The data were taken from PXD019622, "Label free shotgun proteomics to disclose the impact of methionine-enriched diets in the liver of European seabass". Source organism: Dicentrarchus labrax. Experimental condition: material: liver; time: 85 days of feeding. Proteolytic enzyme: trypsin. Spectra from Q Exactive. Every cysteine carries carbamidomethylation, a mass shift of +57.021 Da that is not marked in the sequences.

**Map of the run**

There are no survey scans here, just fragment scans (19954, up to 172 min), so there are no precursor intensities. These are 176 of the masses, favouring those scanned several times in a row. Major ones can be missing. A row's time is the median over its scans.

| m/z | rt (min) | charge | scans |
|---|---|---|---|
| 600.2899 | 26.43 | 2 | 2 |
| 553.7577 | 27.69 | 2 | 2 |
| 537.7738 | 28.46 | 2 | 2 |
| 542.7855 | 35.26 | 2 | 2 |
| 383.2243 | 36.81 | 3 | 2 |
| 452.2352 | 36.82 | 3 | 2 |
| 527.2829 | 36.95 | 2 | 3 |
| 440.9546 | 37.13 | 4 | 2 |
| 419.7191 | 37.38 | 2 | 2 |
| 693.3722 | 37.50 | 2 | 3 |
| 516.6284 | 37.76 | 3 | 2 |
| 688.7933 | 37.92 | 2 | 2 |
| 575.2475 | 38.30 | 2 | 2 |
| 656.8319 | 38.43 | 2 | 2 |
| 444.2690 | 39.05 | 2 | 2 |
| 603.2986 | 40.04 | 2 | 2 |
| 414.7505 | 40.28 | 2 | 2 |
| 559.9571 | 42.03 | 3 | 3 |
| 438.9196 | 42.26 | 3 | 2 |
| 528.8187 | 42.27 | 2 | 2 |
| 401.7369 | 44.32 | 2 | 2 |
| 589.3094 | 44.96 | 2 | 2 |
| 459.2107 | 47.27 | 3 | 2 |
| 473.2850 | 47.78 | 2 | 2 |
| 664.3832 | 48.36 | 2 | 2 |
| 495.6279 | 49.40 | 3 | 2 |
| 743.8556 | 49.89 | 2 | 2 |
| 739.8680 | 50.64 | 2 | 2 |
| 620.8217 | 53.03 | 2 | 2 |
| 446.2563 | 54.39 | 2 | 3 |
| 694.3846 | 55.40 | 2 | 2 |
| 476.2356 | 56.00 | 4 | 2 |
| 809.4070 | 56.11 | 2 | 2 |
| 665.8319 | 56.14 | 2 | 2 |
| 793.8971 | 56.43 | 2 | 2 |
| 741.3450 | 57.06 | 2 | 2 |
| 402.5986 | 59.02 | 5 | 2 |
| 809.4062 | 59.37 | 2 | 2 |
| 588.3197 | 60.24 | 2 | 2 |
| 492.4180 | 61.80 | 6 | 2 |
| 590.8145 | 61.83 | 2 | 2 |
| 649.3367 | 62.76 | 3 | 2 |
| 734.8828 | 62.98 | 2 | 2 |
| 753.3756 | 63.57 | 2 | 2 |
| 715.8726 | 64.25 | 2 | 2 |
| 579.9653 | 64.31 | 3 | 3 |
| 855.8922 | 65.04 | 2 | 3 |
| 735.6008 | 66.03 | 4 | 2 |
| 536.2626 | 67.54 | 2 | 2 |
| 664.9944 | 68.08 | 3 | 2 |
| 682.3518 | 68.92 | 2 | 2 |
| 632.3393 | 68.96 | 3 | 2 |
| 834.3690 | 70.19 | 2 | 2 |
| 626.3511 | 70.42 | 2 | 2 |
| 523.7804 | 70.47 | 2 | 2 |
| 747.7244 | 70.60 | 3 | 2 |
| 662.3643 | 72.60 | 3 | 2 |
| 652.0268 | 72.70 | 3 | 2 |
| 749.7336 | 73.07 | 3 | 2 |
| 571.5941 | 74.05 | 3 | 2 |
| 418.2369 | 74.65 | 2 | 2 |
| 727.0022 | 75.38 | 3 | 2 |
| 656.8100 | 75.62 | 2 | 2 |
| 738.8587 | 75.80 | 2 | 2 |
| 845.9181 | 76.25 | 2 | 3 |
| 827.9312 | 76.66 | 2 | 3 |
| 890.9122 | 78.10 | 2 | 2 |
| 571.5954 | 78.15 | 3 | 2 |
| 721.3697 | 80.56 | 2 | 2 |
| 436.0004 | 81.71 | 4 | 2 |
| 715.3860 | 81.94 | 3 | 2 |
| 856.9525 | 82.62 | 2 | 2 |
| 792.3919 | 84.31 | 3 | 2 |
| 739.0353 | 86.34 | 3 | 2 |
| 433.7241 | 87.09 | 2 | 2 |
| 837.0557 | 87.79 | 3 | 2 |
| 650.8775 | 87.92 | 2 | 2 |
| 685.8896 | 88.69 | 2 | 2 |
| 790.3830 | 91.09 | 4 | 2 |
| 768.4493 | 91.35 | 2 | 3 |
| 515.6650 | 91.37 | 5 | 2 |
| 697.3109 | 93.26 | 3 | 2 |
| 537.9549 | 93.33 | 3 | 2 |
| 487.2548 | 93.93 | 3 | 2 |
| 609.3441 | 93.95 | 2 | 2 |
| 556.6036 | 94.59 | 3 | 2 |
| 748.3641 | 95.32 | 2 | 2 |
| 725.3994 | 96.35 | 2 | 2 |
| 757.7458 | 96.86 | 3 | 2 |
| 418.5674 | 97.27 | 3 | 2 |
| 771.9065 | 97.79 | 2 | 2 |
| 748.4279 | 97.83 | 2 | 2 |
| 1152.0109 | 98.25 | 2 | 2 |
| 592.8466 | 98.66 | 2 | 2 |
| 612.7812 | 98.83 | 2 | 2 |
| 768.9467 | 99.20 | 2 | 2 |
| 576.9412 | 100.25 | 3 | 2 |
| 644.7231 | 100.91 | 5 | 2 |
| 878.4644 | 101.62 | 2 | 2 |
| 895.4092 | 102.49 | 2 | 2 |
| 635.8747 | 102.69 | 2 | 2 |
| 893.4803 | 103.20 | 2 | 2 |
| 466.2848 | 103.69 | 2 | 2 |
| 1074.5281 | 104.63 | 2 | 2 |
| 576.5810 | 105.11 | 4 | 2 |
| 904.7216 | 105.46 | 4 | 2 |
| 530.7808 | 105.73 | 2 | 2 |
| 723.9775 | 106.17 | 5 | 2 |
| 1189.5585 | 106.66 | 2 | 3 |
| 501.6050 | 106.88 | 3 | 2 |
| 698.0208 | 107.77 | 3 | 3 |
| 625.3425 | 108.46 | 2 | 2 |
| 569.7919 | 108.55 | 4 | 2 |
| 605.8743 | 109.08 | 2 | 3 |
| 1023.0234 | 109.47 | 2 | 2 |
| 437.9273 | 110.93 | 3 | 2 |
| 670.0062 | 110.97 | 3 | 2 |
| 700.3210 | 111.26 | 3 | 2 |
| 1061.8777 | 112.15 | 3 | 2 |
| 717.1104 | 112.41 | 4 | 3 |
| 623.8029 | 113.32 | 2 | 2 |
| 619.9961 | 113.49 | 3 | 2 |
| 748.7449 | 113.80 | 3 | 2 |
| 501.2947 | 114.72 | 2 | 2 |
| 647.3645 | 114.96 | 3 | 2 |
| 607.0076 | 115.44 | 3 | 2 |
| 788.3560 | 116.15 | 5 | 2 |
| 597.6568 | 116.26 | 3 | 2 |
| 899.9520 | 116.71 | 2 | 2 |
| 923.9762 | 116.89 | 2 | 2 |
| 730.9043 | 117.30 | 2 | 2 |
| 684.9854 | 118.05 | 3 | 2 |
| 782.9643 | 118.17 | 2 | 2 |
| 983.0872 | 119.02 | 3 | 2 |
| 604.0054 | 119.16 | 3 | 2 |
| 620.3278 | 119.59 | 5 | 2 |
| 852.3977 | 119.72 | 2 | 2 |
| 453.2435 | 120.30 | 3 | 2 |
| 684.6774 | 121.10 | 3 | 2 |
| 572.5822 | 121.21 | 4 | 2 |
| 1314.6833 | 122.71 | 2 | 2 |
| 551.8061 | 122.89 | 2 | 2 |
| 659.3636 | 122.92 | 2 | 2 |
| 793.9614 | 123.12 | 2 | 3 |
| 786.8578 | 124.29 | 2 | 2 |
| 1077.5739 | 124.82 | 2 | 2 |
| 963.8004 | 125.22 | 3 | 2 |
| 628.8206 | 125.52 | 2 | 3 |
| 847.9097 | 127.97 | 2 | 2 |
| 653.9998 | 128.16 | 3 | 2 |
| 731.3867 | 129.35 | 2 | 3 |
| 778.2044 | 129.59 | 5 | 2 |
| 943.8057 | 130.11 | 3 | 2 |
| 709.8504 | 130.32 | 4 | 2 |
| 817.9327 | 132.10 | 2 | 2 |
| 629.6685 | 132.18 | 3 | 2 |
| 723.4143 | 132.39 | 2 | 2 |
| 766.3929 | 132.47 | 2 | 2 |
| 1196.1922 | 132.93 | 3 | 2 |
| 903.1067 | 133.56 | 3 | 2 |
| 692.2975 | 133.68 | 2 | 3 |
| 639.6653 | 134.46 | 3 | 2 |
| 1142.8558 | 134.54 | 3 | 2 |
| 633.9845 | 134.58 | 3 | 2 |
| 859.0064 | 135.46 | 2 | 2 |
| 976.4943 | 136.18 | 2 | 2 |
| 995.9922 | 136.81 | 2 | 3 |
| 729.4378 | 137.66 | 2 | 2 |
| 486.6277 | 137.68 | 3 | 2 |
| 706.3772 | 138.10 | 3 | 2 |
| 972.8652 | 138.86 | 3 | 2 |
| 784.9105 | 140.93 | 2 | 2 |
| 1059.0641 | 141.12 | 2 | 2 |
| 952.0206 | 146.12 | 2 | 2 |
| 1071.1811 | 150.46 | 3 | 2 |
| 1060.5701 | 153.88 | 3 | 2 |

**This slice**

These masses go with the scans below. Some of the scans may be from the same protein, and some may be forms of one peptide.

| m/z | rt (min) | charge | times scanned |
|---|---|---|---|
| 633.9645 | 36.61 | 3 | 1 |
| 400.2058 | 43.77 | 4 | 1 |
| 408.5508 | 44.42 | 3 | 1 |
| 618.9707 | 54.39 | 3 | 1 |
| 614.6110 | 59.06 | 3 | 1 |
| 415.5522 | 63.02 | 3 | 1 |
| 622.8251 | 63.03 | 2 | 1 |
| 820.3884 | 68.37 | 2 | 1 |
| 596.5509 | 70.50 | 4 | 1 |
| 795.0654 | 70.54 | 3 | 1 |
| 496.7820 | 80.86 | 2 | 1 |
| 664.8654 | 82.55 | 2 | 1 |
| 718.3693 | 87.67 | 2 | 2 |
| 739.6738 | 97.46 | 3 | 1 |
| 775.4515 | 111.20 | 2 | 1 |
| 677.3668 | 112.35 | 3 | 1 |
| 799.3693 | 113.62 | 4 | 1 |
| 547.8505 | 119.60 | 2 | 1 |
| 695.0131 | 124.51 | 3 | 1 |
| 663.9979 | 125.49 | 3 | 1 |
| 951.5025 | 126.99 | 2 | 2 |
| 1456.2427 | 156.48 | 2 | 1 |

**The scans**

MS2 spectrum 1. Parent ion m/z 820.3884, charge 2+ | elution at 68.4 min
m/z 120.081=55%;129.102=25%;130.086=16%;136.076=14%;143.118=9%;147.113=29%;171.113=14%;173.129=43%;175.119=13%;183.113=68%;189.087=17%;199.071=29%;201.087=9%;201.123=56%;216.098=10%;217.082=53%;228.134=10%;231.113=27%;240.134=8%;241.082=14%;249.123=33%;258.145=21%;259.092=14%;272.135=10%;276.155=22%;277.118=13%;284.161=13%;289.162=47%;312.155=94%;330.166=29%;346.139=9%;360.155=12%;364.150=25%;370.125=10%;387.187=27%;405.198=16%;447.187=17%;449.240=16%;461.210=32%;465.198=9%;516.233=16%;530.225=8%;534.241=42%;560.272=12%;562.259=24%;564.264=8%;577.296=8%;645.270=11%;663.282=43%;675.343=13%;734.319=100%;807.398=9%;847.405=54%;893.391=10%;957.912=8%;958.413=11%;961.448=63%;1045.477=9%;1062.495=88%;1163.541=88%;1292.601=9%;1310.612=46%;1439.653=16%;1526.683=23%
Identified fragments: 147.113 [y1+], 276.155 [y2+], 405.198 [y3+], 534.241 [y4+], 663.282 [y5+], 734.319 [y6+], 847.405 [y7+], 961.448 [y8+], 1062.495 [y9+], 1163.541 [y10+], 1310.612 [y11+], 1439.653 [y12+], 1526.683 [y13+], 201.123 [b2+], 330.166 [b3+], 129.102 [y1-H2O+], 130.086 [y1-NH3+], 258.145 [y2-H2O+], 387.187 [y3-H2O+], 516.233 [y4-H2O+], 645.270 [y5-H2O+], 1045.477 [y9-NH3+], 1292.601 [y11-H2O+], 183.113 [b2-H2O+], 312.155 [b3-H2O+], 560.272 [b5-H2O+], 173.129 [a2+], 189.087 [internal SE-CO], 199.071 [internal SE-H2O], 201.087 [internal AE], 216.098 [internal TN], 217.082 [internal SE], 228.134 [internal NL], 231.113 [internal FT-H2O], 241.082 [internal EE-H2O], 249.123 [internal FT], 259.092 [internal EE], 277.118 [internal EF], 346.139 [internal SEF-H2O], 364.150 [internal SEF], 465.198 [internal SEFT], 120.081 [immonium F]
Hits:
- ISEFTTNLAEEEEK (0.99)

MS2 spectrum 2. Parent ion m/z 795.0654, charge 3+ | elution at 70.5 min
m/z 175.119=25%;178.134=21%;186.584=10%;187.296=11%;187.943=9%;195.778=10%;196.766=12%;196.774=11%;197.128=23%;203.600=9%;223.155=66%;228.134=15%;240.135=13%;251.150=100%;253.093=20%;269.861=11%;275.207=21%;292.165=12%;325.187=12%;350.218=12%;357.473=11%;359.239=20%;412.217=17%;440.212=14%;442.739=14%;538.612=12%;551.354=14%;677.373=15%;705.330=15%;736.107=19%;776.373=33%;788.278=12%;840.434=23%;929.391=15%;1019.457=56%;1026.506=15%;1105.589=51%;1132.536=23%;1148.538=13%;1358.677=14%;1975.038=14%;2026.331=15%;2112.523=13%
Identified fragments: 275.207 [y2+], 551.354 [y4+], 1105.589 [y9+], 251.150 [b2+], 350.218 [b3+], 677.373 [b6+], 840.434 [b7+], 1026.506 [b8+], 223.155 [a2+], 325.187 [internal PLN], 440.212 [internal DPLN]
Hits:
- HLVQAQYWHDPLNDDLYKK (0.90)

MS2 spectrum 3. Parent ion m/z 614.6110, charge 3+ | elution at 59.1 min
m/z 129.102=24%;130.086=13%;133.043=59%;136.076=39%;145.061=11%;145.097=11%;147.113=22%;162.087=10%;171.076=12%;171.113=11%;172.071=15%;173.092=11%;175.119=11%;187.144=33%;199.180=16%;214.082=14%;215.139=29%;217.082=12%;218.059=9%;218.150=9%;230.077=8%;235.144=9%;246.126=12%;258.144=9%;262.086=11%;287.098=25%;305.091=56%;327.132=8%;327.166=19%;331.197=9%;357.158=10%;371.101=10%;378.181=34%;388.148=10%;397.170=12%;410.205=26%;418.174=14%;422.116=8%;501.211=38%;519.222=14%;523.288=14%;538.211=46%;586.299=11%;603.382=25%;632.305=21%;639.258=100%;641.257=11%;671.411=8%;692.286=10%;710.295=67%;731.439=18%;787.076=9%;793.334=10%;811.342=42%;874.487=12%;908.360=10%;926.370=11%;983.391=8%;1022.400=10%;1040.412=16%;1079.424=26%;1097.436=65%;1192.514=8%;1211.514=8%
Identified fragments: 147.113 [y1+], 218.150 [y2+], 378.181 [y3+], 538.211 [y4+], 639.258 [y5+], 710.295 [y6+], 811.342 [y7+], 926.370 [y8+], 983.391 [y9+], 1040.412 [y10+], 1097.436 [y11+], 145.061 [b2+], 305.091 [b3+], 418.174 [b4+], 519.222 [b5+], 632.305 [b6+], 129.102 [y1-H2O+], 130.086 [y1-NH3+], 692.286 [y6-H2O+], 793.334 [y7-H2O+], 397.170 [y7-H2O++], 908.360 [y8-H2O+], 1022.400 [y10-H2O+], 1079.424 [y11-H2O+], 1192.514 [y12-H2O+], 501.211 [b5-H2O+], 145.097 [internal TA-CO], 171.113 [internal IG], 172.071 [internal GGG], 173.092 [internal TA], 187.144 [internal IT-CO], 215.139 [internal IT], 217.082 [internal DT], 218.059 [internal GC], 230.077 [internal GGD], 262.086 [internal TC], 287.098 [internal GGGD], 422.116 [internal TCC], 133.043 [immonium C(cam)]
Hits:
- SGCITIIGGGDTATCCAK (0.99)

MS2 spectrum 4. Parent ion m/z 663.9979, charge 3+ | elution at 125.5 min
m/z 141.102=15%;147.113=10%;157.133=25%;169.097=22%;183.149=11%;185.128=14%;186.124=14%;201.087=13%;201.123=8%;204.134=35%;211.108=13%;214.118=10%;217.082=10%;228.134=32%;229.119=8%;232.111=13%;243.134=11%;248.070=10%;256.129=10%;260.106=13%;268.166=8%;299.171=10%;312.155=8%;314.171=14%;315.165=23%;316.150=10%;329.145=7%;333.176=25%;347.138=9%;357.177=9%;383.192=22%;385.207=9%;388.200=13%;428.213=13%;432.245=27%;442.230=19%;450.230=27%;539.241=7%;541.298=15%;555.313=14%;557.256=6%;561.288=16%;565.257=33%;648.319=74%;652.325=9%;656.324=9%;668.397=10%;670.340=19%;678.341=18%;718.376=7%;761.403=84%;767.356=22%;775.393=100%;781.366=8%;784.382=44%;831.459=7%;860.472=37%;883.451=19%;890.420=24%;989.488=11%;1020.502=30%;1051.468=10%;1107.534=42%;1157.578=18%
Identified fragments: 147.113 [y1+], 204.134 [y2+], 333.176 [y3+], 432.245 [y4+], 561.288 [y5+], 648.319 [y6+], 761.403 [y7+], 860.472 [y8+], 1020.502 [y9+], 1107.534 [y10+], 228.134 [b2+], 299.171 [b3+], 428.213 [b4+], 541.298 [b5+], 670.340 [b6+], 784.382 [b7+], 883.451 [b8+], 186.124 [y2-H2O+], 315.165 [y3-H2O+], 316.150 [y3-NH3+], 211.108 [b2-NH3+], 652.325 [b6-H2O+], 767.356 [b7-NH3+], 201.087 [internal AE], 201.123 [internal LS], 214.118 [internal NV], 217.082 [internal SE], 229.119 [internal EV], 232.111 [internal CV-CO], 243.134 [internal EL], 248.070 [internal SC], 260.106 [internal CV], 314.171 [internal AEL], 329.145 [internal QAE], 347.138 [internal VSC], 357.177 [internal LEN], 442.230 [internal QAEL]
Hits:
- VQAELENVSCVLSEVEGK (0.99)
Likely co-fragmented peptide: AIAELGIYPAVDPLDSTSR (3+), giving 185.128 [b2+], 385.207 [b4+], 450.230 [y4+], 555.313 [b6+], 565.257 [y5+], 668.397 [b7+], 678.341 [y6+], 775.393 [y7+], 831.459 [b8+], 890.420 [y8+], 989.488 [y9+], 1157.578 [y11+]

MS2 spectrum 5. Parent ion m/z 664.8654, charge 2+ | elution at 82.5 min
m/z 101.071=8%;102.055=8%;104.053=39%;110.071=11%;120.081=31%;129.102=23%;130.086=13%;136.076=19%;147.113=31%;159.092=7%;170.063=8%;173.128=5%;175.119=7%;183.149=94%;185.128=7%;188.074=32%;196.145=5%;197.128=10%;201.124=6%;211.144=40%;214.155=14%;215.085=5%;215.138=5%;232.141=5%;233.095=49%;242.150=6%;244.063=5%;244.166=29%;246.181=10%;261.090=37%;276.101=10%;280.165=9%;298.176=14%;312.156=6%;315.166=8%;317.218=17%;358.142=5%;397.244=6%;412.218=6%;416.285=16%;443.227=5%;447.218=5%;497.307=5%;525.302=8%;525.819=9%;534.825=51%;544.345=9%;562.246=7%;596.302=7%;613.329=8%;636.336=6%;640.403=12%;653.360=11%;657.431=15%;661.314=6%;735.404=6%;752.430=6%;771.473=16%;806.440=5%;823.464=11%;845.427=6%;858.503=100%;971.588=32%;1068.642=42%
Identified fragments: 147.113 [y1+], 246.181 [y2+], 317.218 [y3+], 416.285 [y4+], 544.345 [y5+], 657.431 [y6+], 771.473 [y7+], 858.503 [y8+], 971.588 [y9+], 1068.642 [y10+], 534.825 [y10++], 261.090 [b2+], 358.142 [b3+], 129.102 [y1-H2O+], 130.086 [y1-NH3+], 640.403 [y6-NH3+], 525.819 [y10-H2O++], 233.095 [a2+], 173.128 [internal LS-CO], 183.149 [internal PL-CO], 201.124 [internal LS], 211.144 [internal PL], 214.155 [internal LQ-CO], 242.150 [internal LQ], 280.165 [internal PLS-H2O], 298.176 [internal PLS], 315.166 [internal LSN], 412.218 [internal PLSN], 443.227 [internal SNLQ], 525.302 [internal PLSNL], 653.360 [internal PLSNLQ], 101.071 [immonium Q], 102.055 [immonium E], 104.053 [immonium M]
Hits:
- MEPLSNLQVAVK (0.99)

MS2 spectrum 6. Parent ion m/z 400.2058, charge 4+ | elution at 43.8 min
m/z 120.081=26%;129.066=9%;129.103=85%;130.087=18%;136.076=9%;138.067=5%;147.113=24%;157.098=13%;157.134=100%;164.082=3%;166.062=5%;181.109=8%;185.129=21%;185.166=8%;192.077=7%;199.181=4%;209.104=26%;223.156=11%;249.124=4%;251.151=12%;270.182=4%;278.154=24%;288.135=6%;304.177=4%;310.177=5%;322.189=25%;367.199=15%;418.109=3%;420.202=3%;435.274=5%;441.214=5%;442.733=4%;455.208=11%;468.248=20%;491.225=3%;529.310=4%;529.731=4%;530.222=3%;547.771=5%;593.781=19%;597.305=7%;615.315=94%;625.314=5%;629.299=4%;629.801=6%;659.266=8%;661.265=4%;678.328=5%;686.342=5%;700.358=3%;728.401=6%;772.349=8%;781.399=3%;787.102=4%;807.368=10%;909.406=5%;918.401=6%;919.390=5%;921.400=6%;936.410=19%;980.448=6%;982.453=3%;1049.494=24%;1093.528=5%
Identified fragments: 147.113 [y1+], 278.154 [y2+], 678.328 [y5+], 807.368 [y6+], 936.410 [y7+], 1049.494 [y8+], 593.781 [y9++], 629.299 [y10++], 129.066 [b2+], 129.103 [y1-H2O+], 130.087 [y1-NH3+], 918.401 [y7-H2O+], 919.390 [y7-NH3+], 270.182 [internal GVL], 322.189 [internal LAH], 435.274 [internal LAHL], 530.222 [internal EERD], 629.801 [y10++ isotope]
Hits:
- AGVLAHLEEERDMK (0.99)

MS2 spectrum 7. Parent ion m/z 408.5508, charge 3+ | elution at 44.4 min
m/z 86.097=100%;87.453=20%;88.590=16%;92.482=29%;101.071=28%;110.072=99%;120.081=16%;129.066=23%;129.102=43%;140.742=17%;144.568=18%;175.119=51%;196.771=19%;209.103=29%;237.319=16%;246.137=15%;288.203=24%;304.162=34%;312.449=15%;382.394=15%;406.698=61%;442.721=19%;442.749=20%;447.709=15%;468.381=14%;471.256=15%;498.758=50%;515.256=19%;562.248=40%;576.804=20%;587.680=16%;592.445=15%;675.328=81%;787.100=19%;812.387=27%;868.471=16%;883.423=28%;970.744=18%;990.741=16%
Compared with scan 6, this peptide measures about 374.16 Da lighter. Shared peaks include that scan's b2+. Moved by the same mass, divided by the ion's charge: that scan's y5+ to 304.162 (y2+ here), y7+ to 562.248 (y4+ here), y8+ to 675.328 (y5+ here), y9++ to 406.698 (y6++ here).
Identified fragments: 175.119 [y1+], 304.162 [y2+], 562.248 [y4+], 675.328 [y5+], 812.387 [y6+], 406.698 [y6++], 883.423 [y7+], 498.758 [y8++], 576.804 [y10++], 129.066 [b2+], 101.071 [a2+], 209.103 [internal AH], 86.097 [immonium L/I], 110.072 [immonium H]
Hits:
- AGVLAHLEEER (0.99)

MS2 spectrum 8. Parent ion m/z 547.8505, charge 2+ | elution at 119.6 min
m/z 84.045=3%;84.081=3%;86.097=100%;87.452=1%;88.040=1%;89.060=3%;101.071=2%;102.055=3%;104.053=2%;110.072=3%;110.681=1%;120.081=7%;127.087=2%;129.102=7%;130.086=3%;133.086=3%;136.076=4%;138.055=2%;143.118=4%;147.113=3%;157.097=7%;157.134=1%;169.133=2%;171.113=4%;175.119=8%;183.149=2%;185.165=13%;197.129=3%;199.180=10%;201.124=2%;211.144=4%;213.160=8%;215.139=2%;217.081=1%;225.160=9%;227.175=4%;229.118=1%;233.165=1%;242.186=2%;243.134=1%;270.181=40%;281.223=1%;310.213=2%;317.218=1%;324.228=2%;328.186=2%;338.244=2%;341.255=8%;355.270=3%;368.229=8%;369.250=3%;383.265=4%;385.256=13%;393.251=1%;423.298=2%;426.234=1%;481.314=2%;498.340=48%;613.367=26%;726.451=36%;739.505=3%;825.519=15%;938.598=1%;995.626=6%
Identified fragments: 175.119 [y1+], 385.256 [y3+], 498.340 [y4+], 613.367 [y5+], 726.451 [y6+], 825.519 [y7+], 938.598 [y8+], 995.626 [y9+], 157.097 [b2+], 270.181 [b3+], 369.250 [b4+], 368.229 [y3-NH3+], 481.314 [y4-NH3+], 129.102 [a2+], 242.186 [a3+], 341.255 [a4+], 143.118 [internal GL-CO], 171.113 [internal GL], 183.149 [internal LP-CO], 185.165 [internal LV-CO], 201.124 [internal LD-CO], 211.144 [internal LP], 213.160 [internal LV], 229.118 [internal LD], 324.228 [internal LPL], 328.186 [internal VLD], 383.265 [internal GLVL], 86.097 [immonium L/I], 88.040 [immonium D]
Hits:
- VGLVLDLPLR (0.99)

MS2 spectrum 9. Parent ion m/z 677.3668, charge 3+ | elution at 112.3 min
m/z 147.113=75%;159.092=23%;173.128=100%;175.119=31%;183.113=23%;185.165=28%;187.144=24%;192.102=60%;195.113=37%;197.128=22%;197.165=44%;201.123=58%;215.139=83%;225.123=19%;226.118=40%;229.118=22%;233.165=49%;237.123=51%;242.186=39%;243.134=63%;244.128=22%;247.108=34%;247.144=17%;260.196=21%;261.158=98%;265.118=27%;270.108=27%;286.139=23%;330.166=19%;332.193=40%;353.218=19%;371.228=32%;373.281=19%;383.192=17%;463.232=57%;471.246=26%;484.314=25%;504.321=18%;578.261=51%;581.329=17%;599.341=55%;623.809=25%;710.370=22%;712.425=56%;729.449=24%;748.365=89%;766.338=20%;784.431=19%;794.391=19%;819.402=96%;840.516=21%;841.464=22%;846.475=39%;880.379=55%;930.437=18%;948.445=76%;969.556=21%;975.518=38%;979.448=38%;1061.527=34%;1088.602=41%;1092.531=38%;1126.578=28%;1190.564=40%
Identified fragments: 147.113 [y1+], 261.158 [y2+], 332.193 [y3+], 463.232 [y4+], 578.261 [y5+], 748.365 [y7+], 819.402 [y8+], 948.445 [y9+], 1061.527 [y10+], 1190.564 [y11+], 242.186 [b2+], 371.228 [b3+], 484.314 [b4+], 599.341 [b5+], 712.425 [b6+], 840.516 [b7+], 969.556 [b8+], 784.431 [b14++], 244.128 [y2-NH3+], 930.437 [y9-H2O+], 353.218 [b3-H2O+], 581.329 [b5-H2O+], 201.123 [internal LD-CO], 215.139 [internal LE-CO], 225.123 [internal LE-H2O], 229.118 [internal LD], 243.134 [internal LE], 286.139 [internal GID], 471.246 [internal LELD]
Hits:
- KLELDLKELEAGIDMANK (0.99)
Likely co-fragmented peptide: YTLENDIMLLK (2+), giving 260.196 [y2+], 265.118 [b2+], 373.281 [y3+], 504.321 [y4+], 846.475 [y7+], 975.518 [y8+], 1088.602 [y9+]

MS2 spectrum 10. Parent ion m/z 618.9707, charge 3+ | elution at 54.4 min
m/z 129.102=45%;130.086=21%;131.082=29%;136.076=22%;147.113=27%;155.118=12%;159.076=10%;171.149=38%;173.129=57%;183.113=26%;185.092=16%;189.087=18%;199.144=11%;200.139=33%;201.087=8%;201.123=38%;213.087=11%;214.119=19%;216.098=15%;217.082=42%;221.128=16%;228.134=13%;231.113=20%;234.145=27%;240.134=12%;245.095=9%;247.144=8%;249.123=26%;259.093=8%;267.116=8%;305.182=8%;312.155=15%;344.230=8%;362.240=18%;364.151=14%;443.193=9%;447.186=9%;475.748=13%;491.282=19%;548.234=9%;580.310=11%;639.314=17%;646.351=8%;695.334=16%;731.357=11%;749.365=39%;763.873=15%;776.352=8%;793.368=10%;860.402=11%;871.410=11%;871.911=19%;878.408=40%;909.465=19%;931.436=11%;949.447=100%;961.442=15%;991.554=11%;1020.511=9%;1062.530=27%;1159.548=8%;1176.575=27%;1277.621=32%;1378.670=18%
Against scan 1, the neutral mass is about 215.13 Da heavier. Recurring here: scan 1's b2+ and y1+. Shifted by that mass: scan 1's y2+ to 491.282 (y4+ here), y4+ to 749.365 (y6+ here), y5+ to 878.408 (y7+ here), y6+ to 949.447 (y8+ here), y7+ to 1062.530 (y9+ here).
Identified fragments: 147.113 [y1+], 234.145 [y2+], 362.240 [y3+], 491.282 [y4+], 749.365 [y6+], 878.408 [y7+], 949.447 [y8+], 1062.530 [y9+], 1176.575 [y10+], 1277.621 [y11+], 639.314 [y11++], 1378.670 [y12+], 871.410 [y15++], 201.123 [b2+], 793.368 [b7+], 129.102 [y1-H2O+], 130.086 [y1-NH3+], 344.230 [y3-H2O+], 731.357 [y6-H2O+], 860.402 [y7-H2O+], 931.436 [y8-H2O+], 1159.548 [y10-NH3+], 183.113 [b2-H2O+], 312.155 [b3-H2O+], 776.352 [b7-NH3+], 173.129 [a2+], 189.087 [internal SE-CO], 200.139 [internal NL-CO], 201.087 [internal AE], 216.098 [internal TN], 217.082 [internal SE], 221.128 [internal FT-CO], 228.134 [internal NL], 231.113 [internal FT-H2O], 249.123 [internal FT], 259.093 [internal EE], 364.151 [internal SEF], 871.911 [y15++ isotope]
Hits:
- ISEFTTNLAEEEEKSK (0.99)

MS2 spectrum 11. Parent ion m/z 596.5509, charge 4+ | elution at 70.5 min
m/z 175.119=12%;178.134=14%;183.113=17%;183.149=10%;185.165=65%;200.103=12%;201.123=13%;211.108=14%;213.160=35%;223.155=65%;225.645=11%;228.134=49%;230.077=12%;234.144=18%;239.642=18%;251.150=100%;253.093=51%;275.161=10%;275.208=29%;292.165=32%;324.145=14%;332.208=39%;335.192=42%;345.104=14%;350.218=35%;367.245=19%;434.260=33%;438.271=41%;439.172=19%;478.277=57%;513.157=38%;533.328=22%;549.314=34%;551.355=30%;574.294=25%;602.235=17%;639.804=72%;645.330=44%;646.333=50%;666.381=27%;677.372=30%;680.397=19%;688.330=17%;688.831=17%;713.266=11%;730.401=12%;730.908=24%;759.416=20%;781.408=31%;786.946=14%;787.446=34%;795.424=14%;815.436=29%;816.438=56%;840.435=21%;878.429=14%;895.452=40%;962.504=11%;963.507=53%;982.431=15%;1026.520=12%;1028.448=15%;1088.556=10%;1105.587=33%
The same neutral mass as scan 2, at another charge and at about the same time. Recurring here: scan 2's b2+, b3+, b6+, b7+, b8+, y2+, y4+ and y9+.
Identified fragments: 275.208 [y2+], 438.271 [y3+], 551.355 [y4+], 666.381 [y5+], 781.408 [y6+], 895.452 [y7+], 1105.587 [y9+], 251.150 [b2+], 350.218 [b3+], 478.277 [b4+], 239.642 [b4++], 549.314 [b5+], 275.161 [b5++], 677.372 [b6+], 840.435 [b7+], 1026.520 [b8+], 639.804 [b10++], 688.330 [b11++], 878.429 [y7-NH3+], 1088.556 [y9-NH3+], 332.208 [b3-H2O+], 223.155 [a2+], 185.165 [internal LV-CO], 200.103 [internal QA], 213.160 [internal LV], 228.134 [internal VQ], 230.077 [internal ND], 253.093 [internal HD], 292.165 [internal YK], 324.145 [internal WH], 345.104 [internal NDD], 439.172 [internal WHD], 602.235 [internal YWHD], 688.831 [b11++ isotope]
Hits:
- HLVQAQYWHDPLNDDLYKK (0.99)

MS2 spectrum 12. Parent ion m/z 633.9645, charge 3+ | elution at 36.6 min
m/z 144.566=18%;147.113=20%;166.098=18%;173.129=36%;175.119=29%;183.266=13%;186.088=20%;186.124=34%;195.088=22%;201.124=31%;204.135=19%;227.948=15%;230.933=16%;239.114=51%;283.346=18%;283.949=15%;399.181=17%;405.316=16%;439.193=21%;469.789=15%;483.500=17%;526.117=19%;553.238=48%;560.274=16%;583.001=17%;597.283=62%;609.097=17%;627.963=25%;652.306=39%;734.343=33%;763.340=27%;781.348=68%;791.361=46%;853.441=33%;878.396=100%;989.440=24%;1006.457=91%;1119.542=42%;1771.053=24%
Identified fragments: 175.119 [y1+], 597.283 [y5+], 734.343 [y6+], 791.361 [y7+], 878.396 [y8+], 1006.457 [y9+], 1119.542 [y10+], 560.274 [y10++], 239.114 [b2+], 439.193 [b4+], 553.238 [b5+], 652.306 [b6+], 781.348 [b7+], 763.340 [b7-H2O+], 627.963 [p-H2O+++], 186.088 [internal AN], 195.088 [internal GH]
Hits:
- HTEANVELQSGHSFGMR (0.99)

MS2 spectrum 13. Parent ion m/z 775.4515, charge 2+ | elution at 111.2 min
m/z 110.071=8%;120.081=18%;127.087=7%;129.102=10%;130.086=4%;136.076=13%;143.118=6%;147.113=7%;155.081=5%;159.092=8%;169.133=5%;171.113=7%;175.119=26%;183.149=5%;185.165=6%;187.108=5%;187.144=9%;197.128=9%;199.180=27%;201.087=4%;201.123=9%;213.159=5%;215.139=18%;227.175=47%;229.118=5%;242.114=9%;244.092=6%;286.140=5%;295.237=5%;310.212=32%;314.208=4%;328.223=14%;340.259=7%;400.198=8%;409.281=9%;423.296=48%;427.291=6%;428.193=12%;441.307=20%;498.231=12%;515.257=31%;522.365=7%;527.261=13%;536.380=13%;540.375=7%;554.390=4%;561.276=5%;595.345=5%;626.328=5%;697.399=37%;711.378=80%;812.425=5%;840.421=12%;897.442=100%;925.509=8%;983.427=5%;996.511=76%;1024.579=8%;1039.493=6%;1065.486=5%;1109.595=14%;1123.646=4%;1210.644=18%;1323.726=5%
Identified fragments: 175.119 [y1+], 515.257 [y5+], 711.378 [y7+], 840.421 [y8+], 897.442 [y9+], 996.511 [y10+], 1109.595 [y11+], 1210.644 [y12+], 1323.726 [y13+], 227.175 [b2+], 340.259 [b3+], 441.307 [b4+], 554.390 [b5+], 400.198 [y4-H2O+], 498.231 [y5-NH3+], 423.296 [b4-H2O+], 536.380 [b5-H2O+], 199.180 [a2+], 127.087 [internal PG-CO], 155.081 [internal PG], 169.133 [internal PV-CO], 185.165 [internal IV-CO], 187.144 [internal IT-CO], 197.128 [internal PV], 213.159 [internal IV], 215.139 [internal IT], 244.092 [internal GAD], 286.140 [internal VGE], 310.212 [internal LIT-H2O], 314.208 [internal TIV], 328.223 [internal LIT], 427.291 [internal ITIV]
Hits:
- LLITIVGEPVPGADR (0.99)

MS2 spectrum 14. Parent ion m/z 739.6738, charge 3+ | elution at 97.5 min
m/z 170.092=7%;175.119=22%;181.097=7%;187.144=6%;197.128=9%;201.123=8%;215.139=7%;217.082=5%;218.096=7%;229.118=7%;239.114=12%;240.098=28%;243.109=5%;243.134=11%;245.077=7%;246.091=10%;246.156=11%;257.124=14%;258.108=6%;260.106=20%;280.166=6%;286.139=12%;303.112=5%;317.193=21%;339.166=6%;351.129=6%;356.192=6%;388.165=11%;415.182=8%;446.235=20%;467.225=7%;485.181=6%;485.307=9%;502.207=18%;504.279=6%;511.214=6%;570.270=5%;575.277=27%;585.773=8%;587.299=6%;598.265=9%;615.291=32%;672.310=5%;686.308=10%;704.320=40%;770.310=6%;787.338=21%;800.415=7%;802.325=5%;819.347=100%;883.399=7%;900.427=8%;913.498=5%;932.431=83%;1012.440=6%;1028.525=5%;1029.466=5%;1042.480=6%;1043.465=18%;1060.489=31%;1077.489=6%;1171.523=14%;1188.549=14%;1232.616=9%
Identified fragments: 175.119 [y1+], 246.156 [y2+], 317.193 [y3+], 446.235 [y4+], 575.277 [y5+], 704.320 [y6+], 819.347 [y7+], 932.431 [y8+], 1060.489 [y9+], 1188.549 [y10+], 260.106 [b2+], 388.165 [b3+], 502.207 [b4+], 615.291 [b5+], 672.310 [b6+], 787.338 [b7+], 900.427 [b8+], 1029.466 [b9+], 686.308 [y6-H2O+], 802.325 [y7-NH3+], 1042.480 [y9-H2O+], 1043.465 [y9-NH3+], 1171.523 [y10-NH3+], 585.773 [y10-H2O++], 485.181 [b4-NH3+], 598.265 [b5-NH3+], 770.310 [b7-NH3+], 883.399 [b8-NH3+], 1012.440 [b9-NH3+], 587.299 [a5+], 201.123 [internal DL-CO], 215.139 [internal LE-CO], 217.082 [internal DE-CO], 229.118 [internal DL], 240.098 [internal EQ-H2O], 243.109 [internal QN], 243.134 [internal LE], 245.077 [internal DE], 257.124 [internal QQ], 258.108 [internal EQ], 286.139 [internal IGD], 356.192 [internal QNI], 415.182 [internal GDLE]
Hits:
- MQQNIGDLEQQLDEEEAAR (0.99)

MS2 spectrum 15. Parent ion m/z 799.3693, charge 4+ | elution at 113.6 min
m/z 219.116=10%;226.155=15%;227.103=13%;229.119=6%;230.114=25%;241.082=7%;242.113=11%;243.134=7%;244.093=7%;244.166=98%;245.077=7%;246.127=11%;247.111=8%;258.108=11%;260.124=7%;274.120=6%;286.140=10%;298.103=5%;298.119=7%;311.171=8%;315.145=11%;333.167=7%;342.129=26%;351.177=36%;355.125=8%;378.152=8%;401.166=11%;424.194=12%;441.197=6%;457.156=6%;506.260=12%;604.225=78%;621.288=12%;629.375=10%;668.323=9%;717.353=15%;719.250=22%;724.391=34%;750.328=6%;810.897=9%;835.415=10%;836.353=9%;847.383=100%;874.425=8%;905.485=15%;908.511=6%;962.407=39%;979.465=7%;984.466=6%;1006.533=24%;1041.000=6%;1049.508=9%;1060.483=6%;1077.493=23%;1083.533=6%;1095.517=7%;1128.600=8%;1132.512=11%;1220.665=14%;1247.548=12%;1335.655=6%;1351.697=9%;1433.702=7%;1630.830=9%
Identified fragments: 244.166 [y2+], 506.260 [y4+], 621.288 [y5+], 750.328 [y6+], 847.383 [y7+], 424.194 [y7++], 962.407 [y8+], 1132.512 [y10+], 1247.548 [y11+], 351.177 [b3+], 836.353 [b8+], 1077.493 [b10+], 1433.702 [b13+], 717.353 [b13++], 874.425 [b15++], 1060.483 [b19++], 226.155 [y2-H2O+], 333.167 [b3-H2O+], 227.103 [internal PE], 229.119 [internal EV], 230.114 [internal QE-CO], 242.113 [internal PGS], 244.093 [internal DQ], 245.077 [internal ED], 258.108 [internal QE], 286.140 [internal DGL], 315.145 [internal WQ], 342.129 [internal DPE], 401.166 [internal DGLD], 457.156 [internal DPED], 604.225 [internal PEDFD]
Hits:
- VNHPGSEDQLKEVWQEADGLDPEDFDPK (0.99)

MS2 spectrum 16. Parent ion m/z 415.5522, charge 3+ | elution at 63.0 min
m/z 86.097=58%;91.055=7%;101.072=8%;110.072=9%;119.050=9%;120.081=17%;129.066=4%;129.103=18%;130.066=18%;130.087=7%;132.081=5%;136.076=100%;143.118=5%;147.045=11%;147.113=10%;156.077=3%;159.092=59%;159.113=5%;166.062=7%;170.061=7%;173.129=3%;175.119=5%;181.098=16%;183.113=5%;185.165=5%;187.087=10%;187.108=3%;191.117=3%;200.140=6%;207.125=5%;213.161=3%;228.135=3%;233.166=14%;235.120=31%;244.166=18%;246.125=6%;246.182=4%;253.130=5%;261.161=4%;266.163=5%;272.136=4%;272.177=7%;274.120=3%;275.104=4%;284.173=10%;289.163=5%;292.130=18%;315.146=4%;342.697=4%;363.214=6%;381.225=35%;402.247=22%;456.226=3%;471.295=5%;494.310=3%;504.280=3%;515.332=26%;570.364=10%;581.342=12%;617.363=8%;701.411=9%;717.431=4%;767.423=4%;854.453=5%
Identified fragments: 147.113 [y1+], 284.173 [y2+], 381.225 [y3+], 191.117 [y3++], 494.310 [y4+], 581.342 [y5+], 767.423 [y6+], 854.453 [y7+], 292.130 [b2+], 129.103 [y1-H2O+], 130.087 [y1-NH3+], 266.163 [y2-H2O+], 363.214 [y3-H2O+], 274.120 [b2-H2O+], 275.104 [b2-NH3+], 159.113 [internal VS-CO], 187.108 [internal VS], 200.140 [internal QV-CO], 207.125 [internal PH-CO], 228.135 [internal QV], 235.120 [internal PH], 86.097 [immonium L/I], 101.072 [immonium Q], 110.072 [immonium H], 136.076 [immonium Y], 159.092 [immonium W]
Hits:
- YQVSWSLPHK (0.99)

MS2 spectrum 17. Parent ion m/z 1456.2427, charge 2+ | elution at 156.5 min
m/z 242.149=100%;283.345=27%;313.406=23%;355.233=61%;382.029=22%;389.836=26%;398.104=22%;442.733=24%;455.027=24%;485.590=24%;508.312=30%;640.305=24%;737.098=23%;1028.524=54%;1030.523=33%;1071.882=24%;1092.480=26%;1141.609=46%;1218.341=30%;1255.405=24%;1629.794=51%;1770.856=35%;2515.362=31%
Identified fragments: 508.312 [y4+], 1028.524 [y10+], 1141.609 [y11+], 1629.794 [y15+], 242.149 [b2+], 355.233 [b3+], 1770.856 [b15+]
Hits:
- IQLINNMLDQVDEMIIGGGMAFTFLK (0.60)

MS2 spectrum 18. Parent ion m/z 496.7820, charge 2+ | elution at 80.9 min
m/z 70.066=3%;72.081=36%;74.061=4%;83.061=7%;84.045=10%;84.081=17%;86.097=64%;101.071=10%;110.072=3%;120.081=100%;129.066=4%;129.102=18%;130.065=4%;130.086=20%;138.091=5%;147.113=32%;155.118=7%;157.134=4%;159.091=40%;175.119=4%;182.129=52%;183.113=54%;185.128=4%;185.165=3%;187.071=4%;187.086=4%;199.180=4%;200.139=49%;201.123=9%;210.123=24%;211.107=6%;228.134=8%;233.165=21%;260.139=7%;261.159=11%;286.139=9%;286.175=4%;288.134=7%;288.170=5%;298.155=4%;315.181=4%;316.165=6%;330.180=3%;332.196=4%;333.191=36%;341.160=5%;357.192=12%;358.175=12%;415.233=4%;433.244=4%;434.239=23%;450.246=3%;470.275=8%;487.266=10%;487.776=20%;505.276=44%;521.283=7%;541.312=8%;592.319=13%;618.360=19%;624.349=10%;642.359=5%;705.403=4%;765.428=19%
Identified fragments: 147.113 [y1+], 333.191 [y2+], 434.239 [y3+], 505.276 [y4+], 618.360 [y5+], 765.428 [y6+], 228.134 [b2+], 129.102 [y1-H2O+], 130.086 [y1-NH3+], 315.181 [y2-H2O+], 316.165 [y2-NH3+], 487.266 [y4-H2O+], 210.123 [b2-H2O+], 211.107 [b2-NH3+], 357.192 [b3-H2O+], 358.175 [b3-NH3+], 470.275 [b4-H2O+], 541.312 [b5-H2O+], 642.359 [b6-H2O+], 101.071 [a1+], 200.139 [a2+], 487.776 [p-H2O++], 157.134 [internal LA-CO], 185.128 [internal LA], 233.165 [internal FL-CO], 260.139 [internal TW-CO], 261.159 [internal FL], 286.175 [internal LAT], 288.134 [internal TW], 332.196 [internal FLA], 433.244 [internal FLAT], 72.081 [immonium V], 74.061 [immonium T], 84.045 [immonium Q-NH3], 84.081 [immonium K-NH3], 86.097 [immonium L/I], 120.081 [immonium F], 159.091 [immonium W]
Hits:
- QVFLATWK (0.99)

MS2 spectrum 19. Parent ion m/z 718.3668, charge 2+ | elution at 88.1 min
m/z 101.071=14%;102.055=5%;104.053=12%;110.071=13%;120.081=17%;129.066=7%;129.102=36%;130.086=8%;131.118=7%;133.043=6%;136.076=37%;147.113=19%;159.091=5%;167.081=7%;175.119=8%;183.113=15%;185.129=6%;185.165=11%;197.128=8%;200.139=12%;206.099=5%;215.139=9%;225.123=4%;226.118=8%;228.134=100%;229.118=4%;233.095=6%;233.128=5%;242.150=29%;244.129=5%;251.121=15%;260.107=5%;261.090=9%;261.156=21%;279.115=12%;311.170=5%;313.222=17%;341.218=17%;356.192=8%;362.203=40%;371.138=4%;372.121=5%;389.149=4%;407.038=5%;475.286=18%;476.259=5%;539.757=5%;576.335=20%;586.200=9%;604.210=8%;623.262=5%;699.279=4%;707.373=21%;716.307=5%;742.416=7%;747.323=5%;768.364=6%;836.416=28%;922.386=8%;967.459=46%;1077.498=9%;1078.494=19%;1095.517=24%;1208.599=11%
Identified fragments: 147.113 [y1+], 261.156 [y2+], 362.203 [y3+], 475.286 [y4+], 576.335 [y5+], 707.373 [y6+], 836.416 [y7+], 967.459 [y8+], 1095.517 [y9+], 1208.599 [y10+], 129.066 [b2+], 228.134 [b3+], 341.218 [b4+], 129.102 [y1-H2O+], 130.086 [y1-NH3+], 244.129 [y2-NH3+], 1077.498 [y9-H2O+], 1078.494 [y9-NH3+], 101.071 [a2+], 200.139 [a3+], 313.222 [a4+], 197.128 [internal TL-H2O], 215.139 [internal TL], 233.095 [internal MT], 242.150 [internal IQ], 260.107 [internal QM], 261.090 [internal ME], 371.138 [internal QME-H2O], 389.149 [internal QME], 102.055 [immonium E], 104.053 [immonium M]
Hits:
- AGVIQMEMTLTNK (0.99)

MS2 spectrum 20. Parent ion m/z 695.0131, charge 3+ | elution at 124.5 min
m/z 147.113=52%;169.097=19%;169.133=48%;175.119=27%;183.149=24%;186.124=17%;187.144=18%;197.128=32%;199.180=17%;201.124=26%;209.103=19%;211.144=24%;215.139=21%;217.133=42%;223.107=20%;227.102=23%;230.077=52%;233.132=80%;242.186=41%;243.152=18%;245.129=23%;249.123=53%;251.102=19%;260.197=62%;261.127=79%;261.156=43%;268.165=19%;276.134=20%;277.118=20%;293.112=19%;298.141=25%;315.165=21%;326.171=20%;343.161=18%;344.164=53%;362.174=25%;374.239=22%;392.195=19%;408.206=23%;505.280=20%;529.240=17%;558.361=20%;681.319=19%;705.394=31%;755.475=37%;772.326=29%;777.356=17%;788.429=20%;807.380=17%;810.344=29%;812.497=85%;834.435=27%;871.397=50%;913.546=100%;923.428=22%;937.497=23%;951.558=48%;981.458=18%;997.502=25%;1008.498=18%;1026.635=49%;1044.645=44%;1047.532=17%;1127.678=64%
Identified fragments: 261.156 [y2+], 374.239 [y3+], 558.361 [y5+], 937.497 [y8+], 169.097 [b2+], 298.141 [b3+], 772.326 [b7+], 871.397 [b8+]
Hits:
- APEVSQCVFQSYEAILKN (0.90)

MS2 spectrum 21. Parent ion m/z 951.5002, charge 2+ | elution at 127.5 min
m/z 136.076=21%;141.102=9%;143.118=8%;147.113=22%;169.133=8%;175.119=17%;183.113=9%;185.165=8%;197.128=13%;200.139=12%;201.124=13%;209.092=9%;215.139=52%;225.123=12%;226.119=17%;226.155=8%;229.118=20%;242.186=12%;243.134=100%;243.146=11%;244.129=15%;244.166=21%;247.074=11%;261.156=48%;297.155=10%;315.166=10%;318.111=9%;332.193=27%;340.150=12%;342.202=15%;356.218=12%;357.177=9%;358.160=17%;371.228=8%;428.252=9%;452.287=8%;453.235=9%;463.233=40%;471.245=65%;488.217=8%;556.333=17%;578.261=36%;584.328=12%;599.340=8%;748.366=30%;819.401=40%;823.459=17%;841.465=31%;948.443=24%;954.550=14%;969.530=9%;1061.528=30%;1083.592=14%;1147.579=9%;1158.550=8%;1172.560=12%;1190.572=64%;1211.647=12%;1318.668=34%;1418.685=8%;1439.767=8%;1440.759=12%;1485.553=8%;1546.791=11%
Against scan 9, the neutral mass is about 128.09 Da lighter. The peaks in common include that scan's y3+, y4+, y5+, y7+, y8+, y9+, y10+ and y11+. Shifted by that mass: that scan's b3+ to 243.134 (b2+ here), b4+ to 356.218 (b3+ here), b5+ to 471.245 (b4+ here), b6+ to 584.328 (b5+ here), b8+ to 841.465 (b7+ here).
Identified fragments: 147.113 [y1+], 261.156 [y2+], 332.193 [y3+], 463.233 [y4+], 578.261 [y5+], 748.366 [y7+], 819.401 [y8+], 948.443 [y9+], 1061.528 [y10+], 1190.572 [y11+], 1318.668 [y12+], 1546.791 [y14+], 243.134 [b2+], 356.218 [b3+], 471.245 [b4+], 584.328 [b5+], 841.465 [b7+], 954.550 [b8+], 1083.592 [b9+], 1211.647 [b11+], 1439.767 [b13+], 243.146 [y2-H2O+], 244.129 [y2-NH3+], 315.166 [y3-NH3+], 1172.560 [y11-H2O+], 225.123 [b2-H2O+], 453.235 [b4-H2O+], 823.459 [b7-H2O+], 215.139 [a2+], 556.333 [a5+], 201.124 [internal LD-CO], 229.118 [internal LD], 242.186 [internal LK], 247.074 [internal DM], 318.111 [internal DMA], 340.150 [internal ELD-H2O], 342.202 [internal LDL], 357.177 [internal AGID], 358.160 [internal ELD], 371.228 [internal LKE], 1440.759 [b13+ isotope]
Hits:
- LELDLKELEAGIDMANK (0.99)

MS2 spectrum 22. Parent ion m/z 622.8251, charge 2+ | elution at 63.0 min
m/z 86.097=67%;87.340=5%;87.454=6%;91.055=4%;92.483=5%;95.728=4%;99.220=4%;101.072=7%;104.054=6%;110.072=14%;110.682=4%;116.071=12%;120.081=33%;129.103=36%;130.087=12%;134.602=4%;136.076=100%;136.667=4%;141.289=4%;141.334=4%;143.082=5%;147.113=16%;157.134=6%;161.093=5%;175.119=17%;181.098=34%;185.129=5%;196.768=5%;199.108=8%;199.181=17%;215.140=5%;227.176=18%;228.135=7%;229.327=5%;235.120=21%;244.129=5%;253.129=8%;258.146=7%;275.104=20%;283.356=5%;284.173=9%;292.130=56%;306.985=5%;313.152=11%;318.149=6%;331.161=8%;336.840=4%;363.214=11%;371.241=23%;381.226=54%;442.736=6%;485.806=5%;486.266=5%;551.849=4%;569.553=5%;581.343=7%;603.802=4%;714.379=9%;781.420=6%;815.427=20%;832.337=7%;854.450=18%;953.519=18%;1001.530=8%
The same neutral mass as scan 16, in a different charge state and at about the same time. The peaks in common include that scan's b2+, y1+, y2+, y3+, y5+ and y7+.
Identified fragments: 147.113 [y1+], 284.173 [y2+], 381.226 [y3+], 581.343 [y5+], 854.450 [y7+], 953.519 [y8+], 292.130 [b2+], 129.103 [y1-H2O+], 130.087 [y1-NH3+], 363.214 [y3-H2O+], 275.104 [b2-NH3+], 228.135 [internal QV], 235.120 [internal PH], 86.097 [immonium L/I], 101.072 [immonium Q], 110.072 [immonium H], 136.076 [immonium Y]
Hits:
- YQVSWSLPHK (0.99)

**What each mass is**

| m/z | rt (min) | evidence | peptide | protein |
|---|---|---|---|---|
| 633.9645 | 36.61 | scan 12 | HTEANVELQSGHSFGMR | nup210 |
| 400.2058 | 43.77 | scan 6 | AGVLAHLEEERDMK | Myosin-9 (A0A8C4IEF8) |
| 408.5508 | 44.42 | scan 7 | AGVLAHLEEER | Myosin-9 (A0A8C4IEF8) |
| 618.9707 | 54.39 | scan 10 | ISEFTTNLAEEEEKSK | Myosin-9 (A0A8C4IEF8) |
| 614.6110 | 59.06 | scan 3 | SGCITIIGGGDTATCCAK | pgk1 |
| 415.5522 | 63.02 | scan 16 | YQVSWSLPHK | Translocon-associated protein subunit delta (A0A8C4I5K4) |
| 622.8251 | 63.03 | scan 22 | YQVSWSLPHK | Translocon-associated protein subunit delta (A0A8C4I5K4) |
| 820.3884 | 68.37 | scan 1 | ISEFTTNLAEEEEK | Myosin-9 (A0A8C4IEF8) |
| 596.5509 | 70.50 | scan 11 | HLVQAQYWHDPLNDDLYKK | ppt1 |
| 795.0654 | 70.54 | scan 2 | HLVQAQYWHDPLNDDLYKK | ppt1 |
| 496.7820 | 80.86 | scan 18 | QVFLATWK | ap1b1 |
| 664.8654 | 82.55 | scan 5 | MEPLSNLQVAVK | ap1b1 |
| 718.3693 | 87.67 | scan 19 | AGVIQMEMTLTNK | ap1b1 |
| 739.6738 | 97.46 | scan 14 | MQQNIGDLEQQLDEEEAAR | Myosin-9 (A0A8C4IEF8) |
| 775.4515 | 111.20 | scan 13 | LLITIVGEPVPGADR | lgals3a |
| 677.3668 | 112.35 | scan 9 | KLELDLKELEAGIDMANK | Myosin-9 (A0A8C4IEF8) |
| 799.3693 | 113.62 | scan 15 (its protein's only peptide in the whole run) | VNHPGSEDQLKEVWQEADGLDPEDFDPK | Nucleobindin 2 (A0A8C4DTY6) (rests on one peptide) |
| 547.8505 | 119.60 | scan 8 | VGLVLDLPLR | nup210 |
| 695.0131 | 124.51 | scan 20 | APEVSQCVFQSYEAILKN | ap1b1 |
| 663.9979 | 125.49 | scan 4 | VQAELENVSCVLSEVEGK | Myosin-9 (A0A8C4IEF8) |
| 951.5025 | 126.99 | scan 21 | LELDLKELEAGIDMANK | Myosin-9 (A0A8C4IEF8) |
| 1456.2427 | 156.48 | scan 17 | IQLINNMLDQVDEMIIGGGMAFTFLK (uncertain) | pgk1, if the peptide is right |

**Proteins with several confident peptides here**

- Scans 1, 4, 6, 7, 9, 10, 14 and 21: 8 peptides of Myosin-9 (LOC127357124, A0A8C4IEF8). These scans cover residues 768-781, 944-962, 1004-1019, 1281-1298 and 1617-1634 of its 1960 residues.
- Scans 5, 18, 19 and 20: 4 peptides of AP complex subunit beta (ap1b1, A0A8C4IGX0). These scans cover residues 798-810, 862-873, 900-907 and 985-1002 of its 1002 residues.
- Scans 8 and 12: 2 peptides of Nucleoporin 210 (nup210, A0A8P4KN20). These scans cover residues 548-557 and 1224-1240 of its 1886 residues.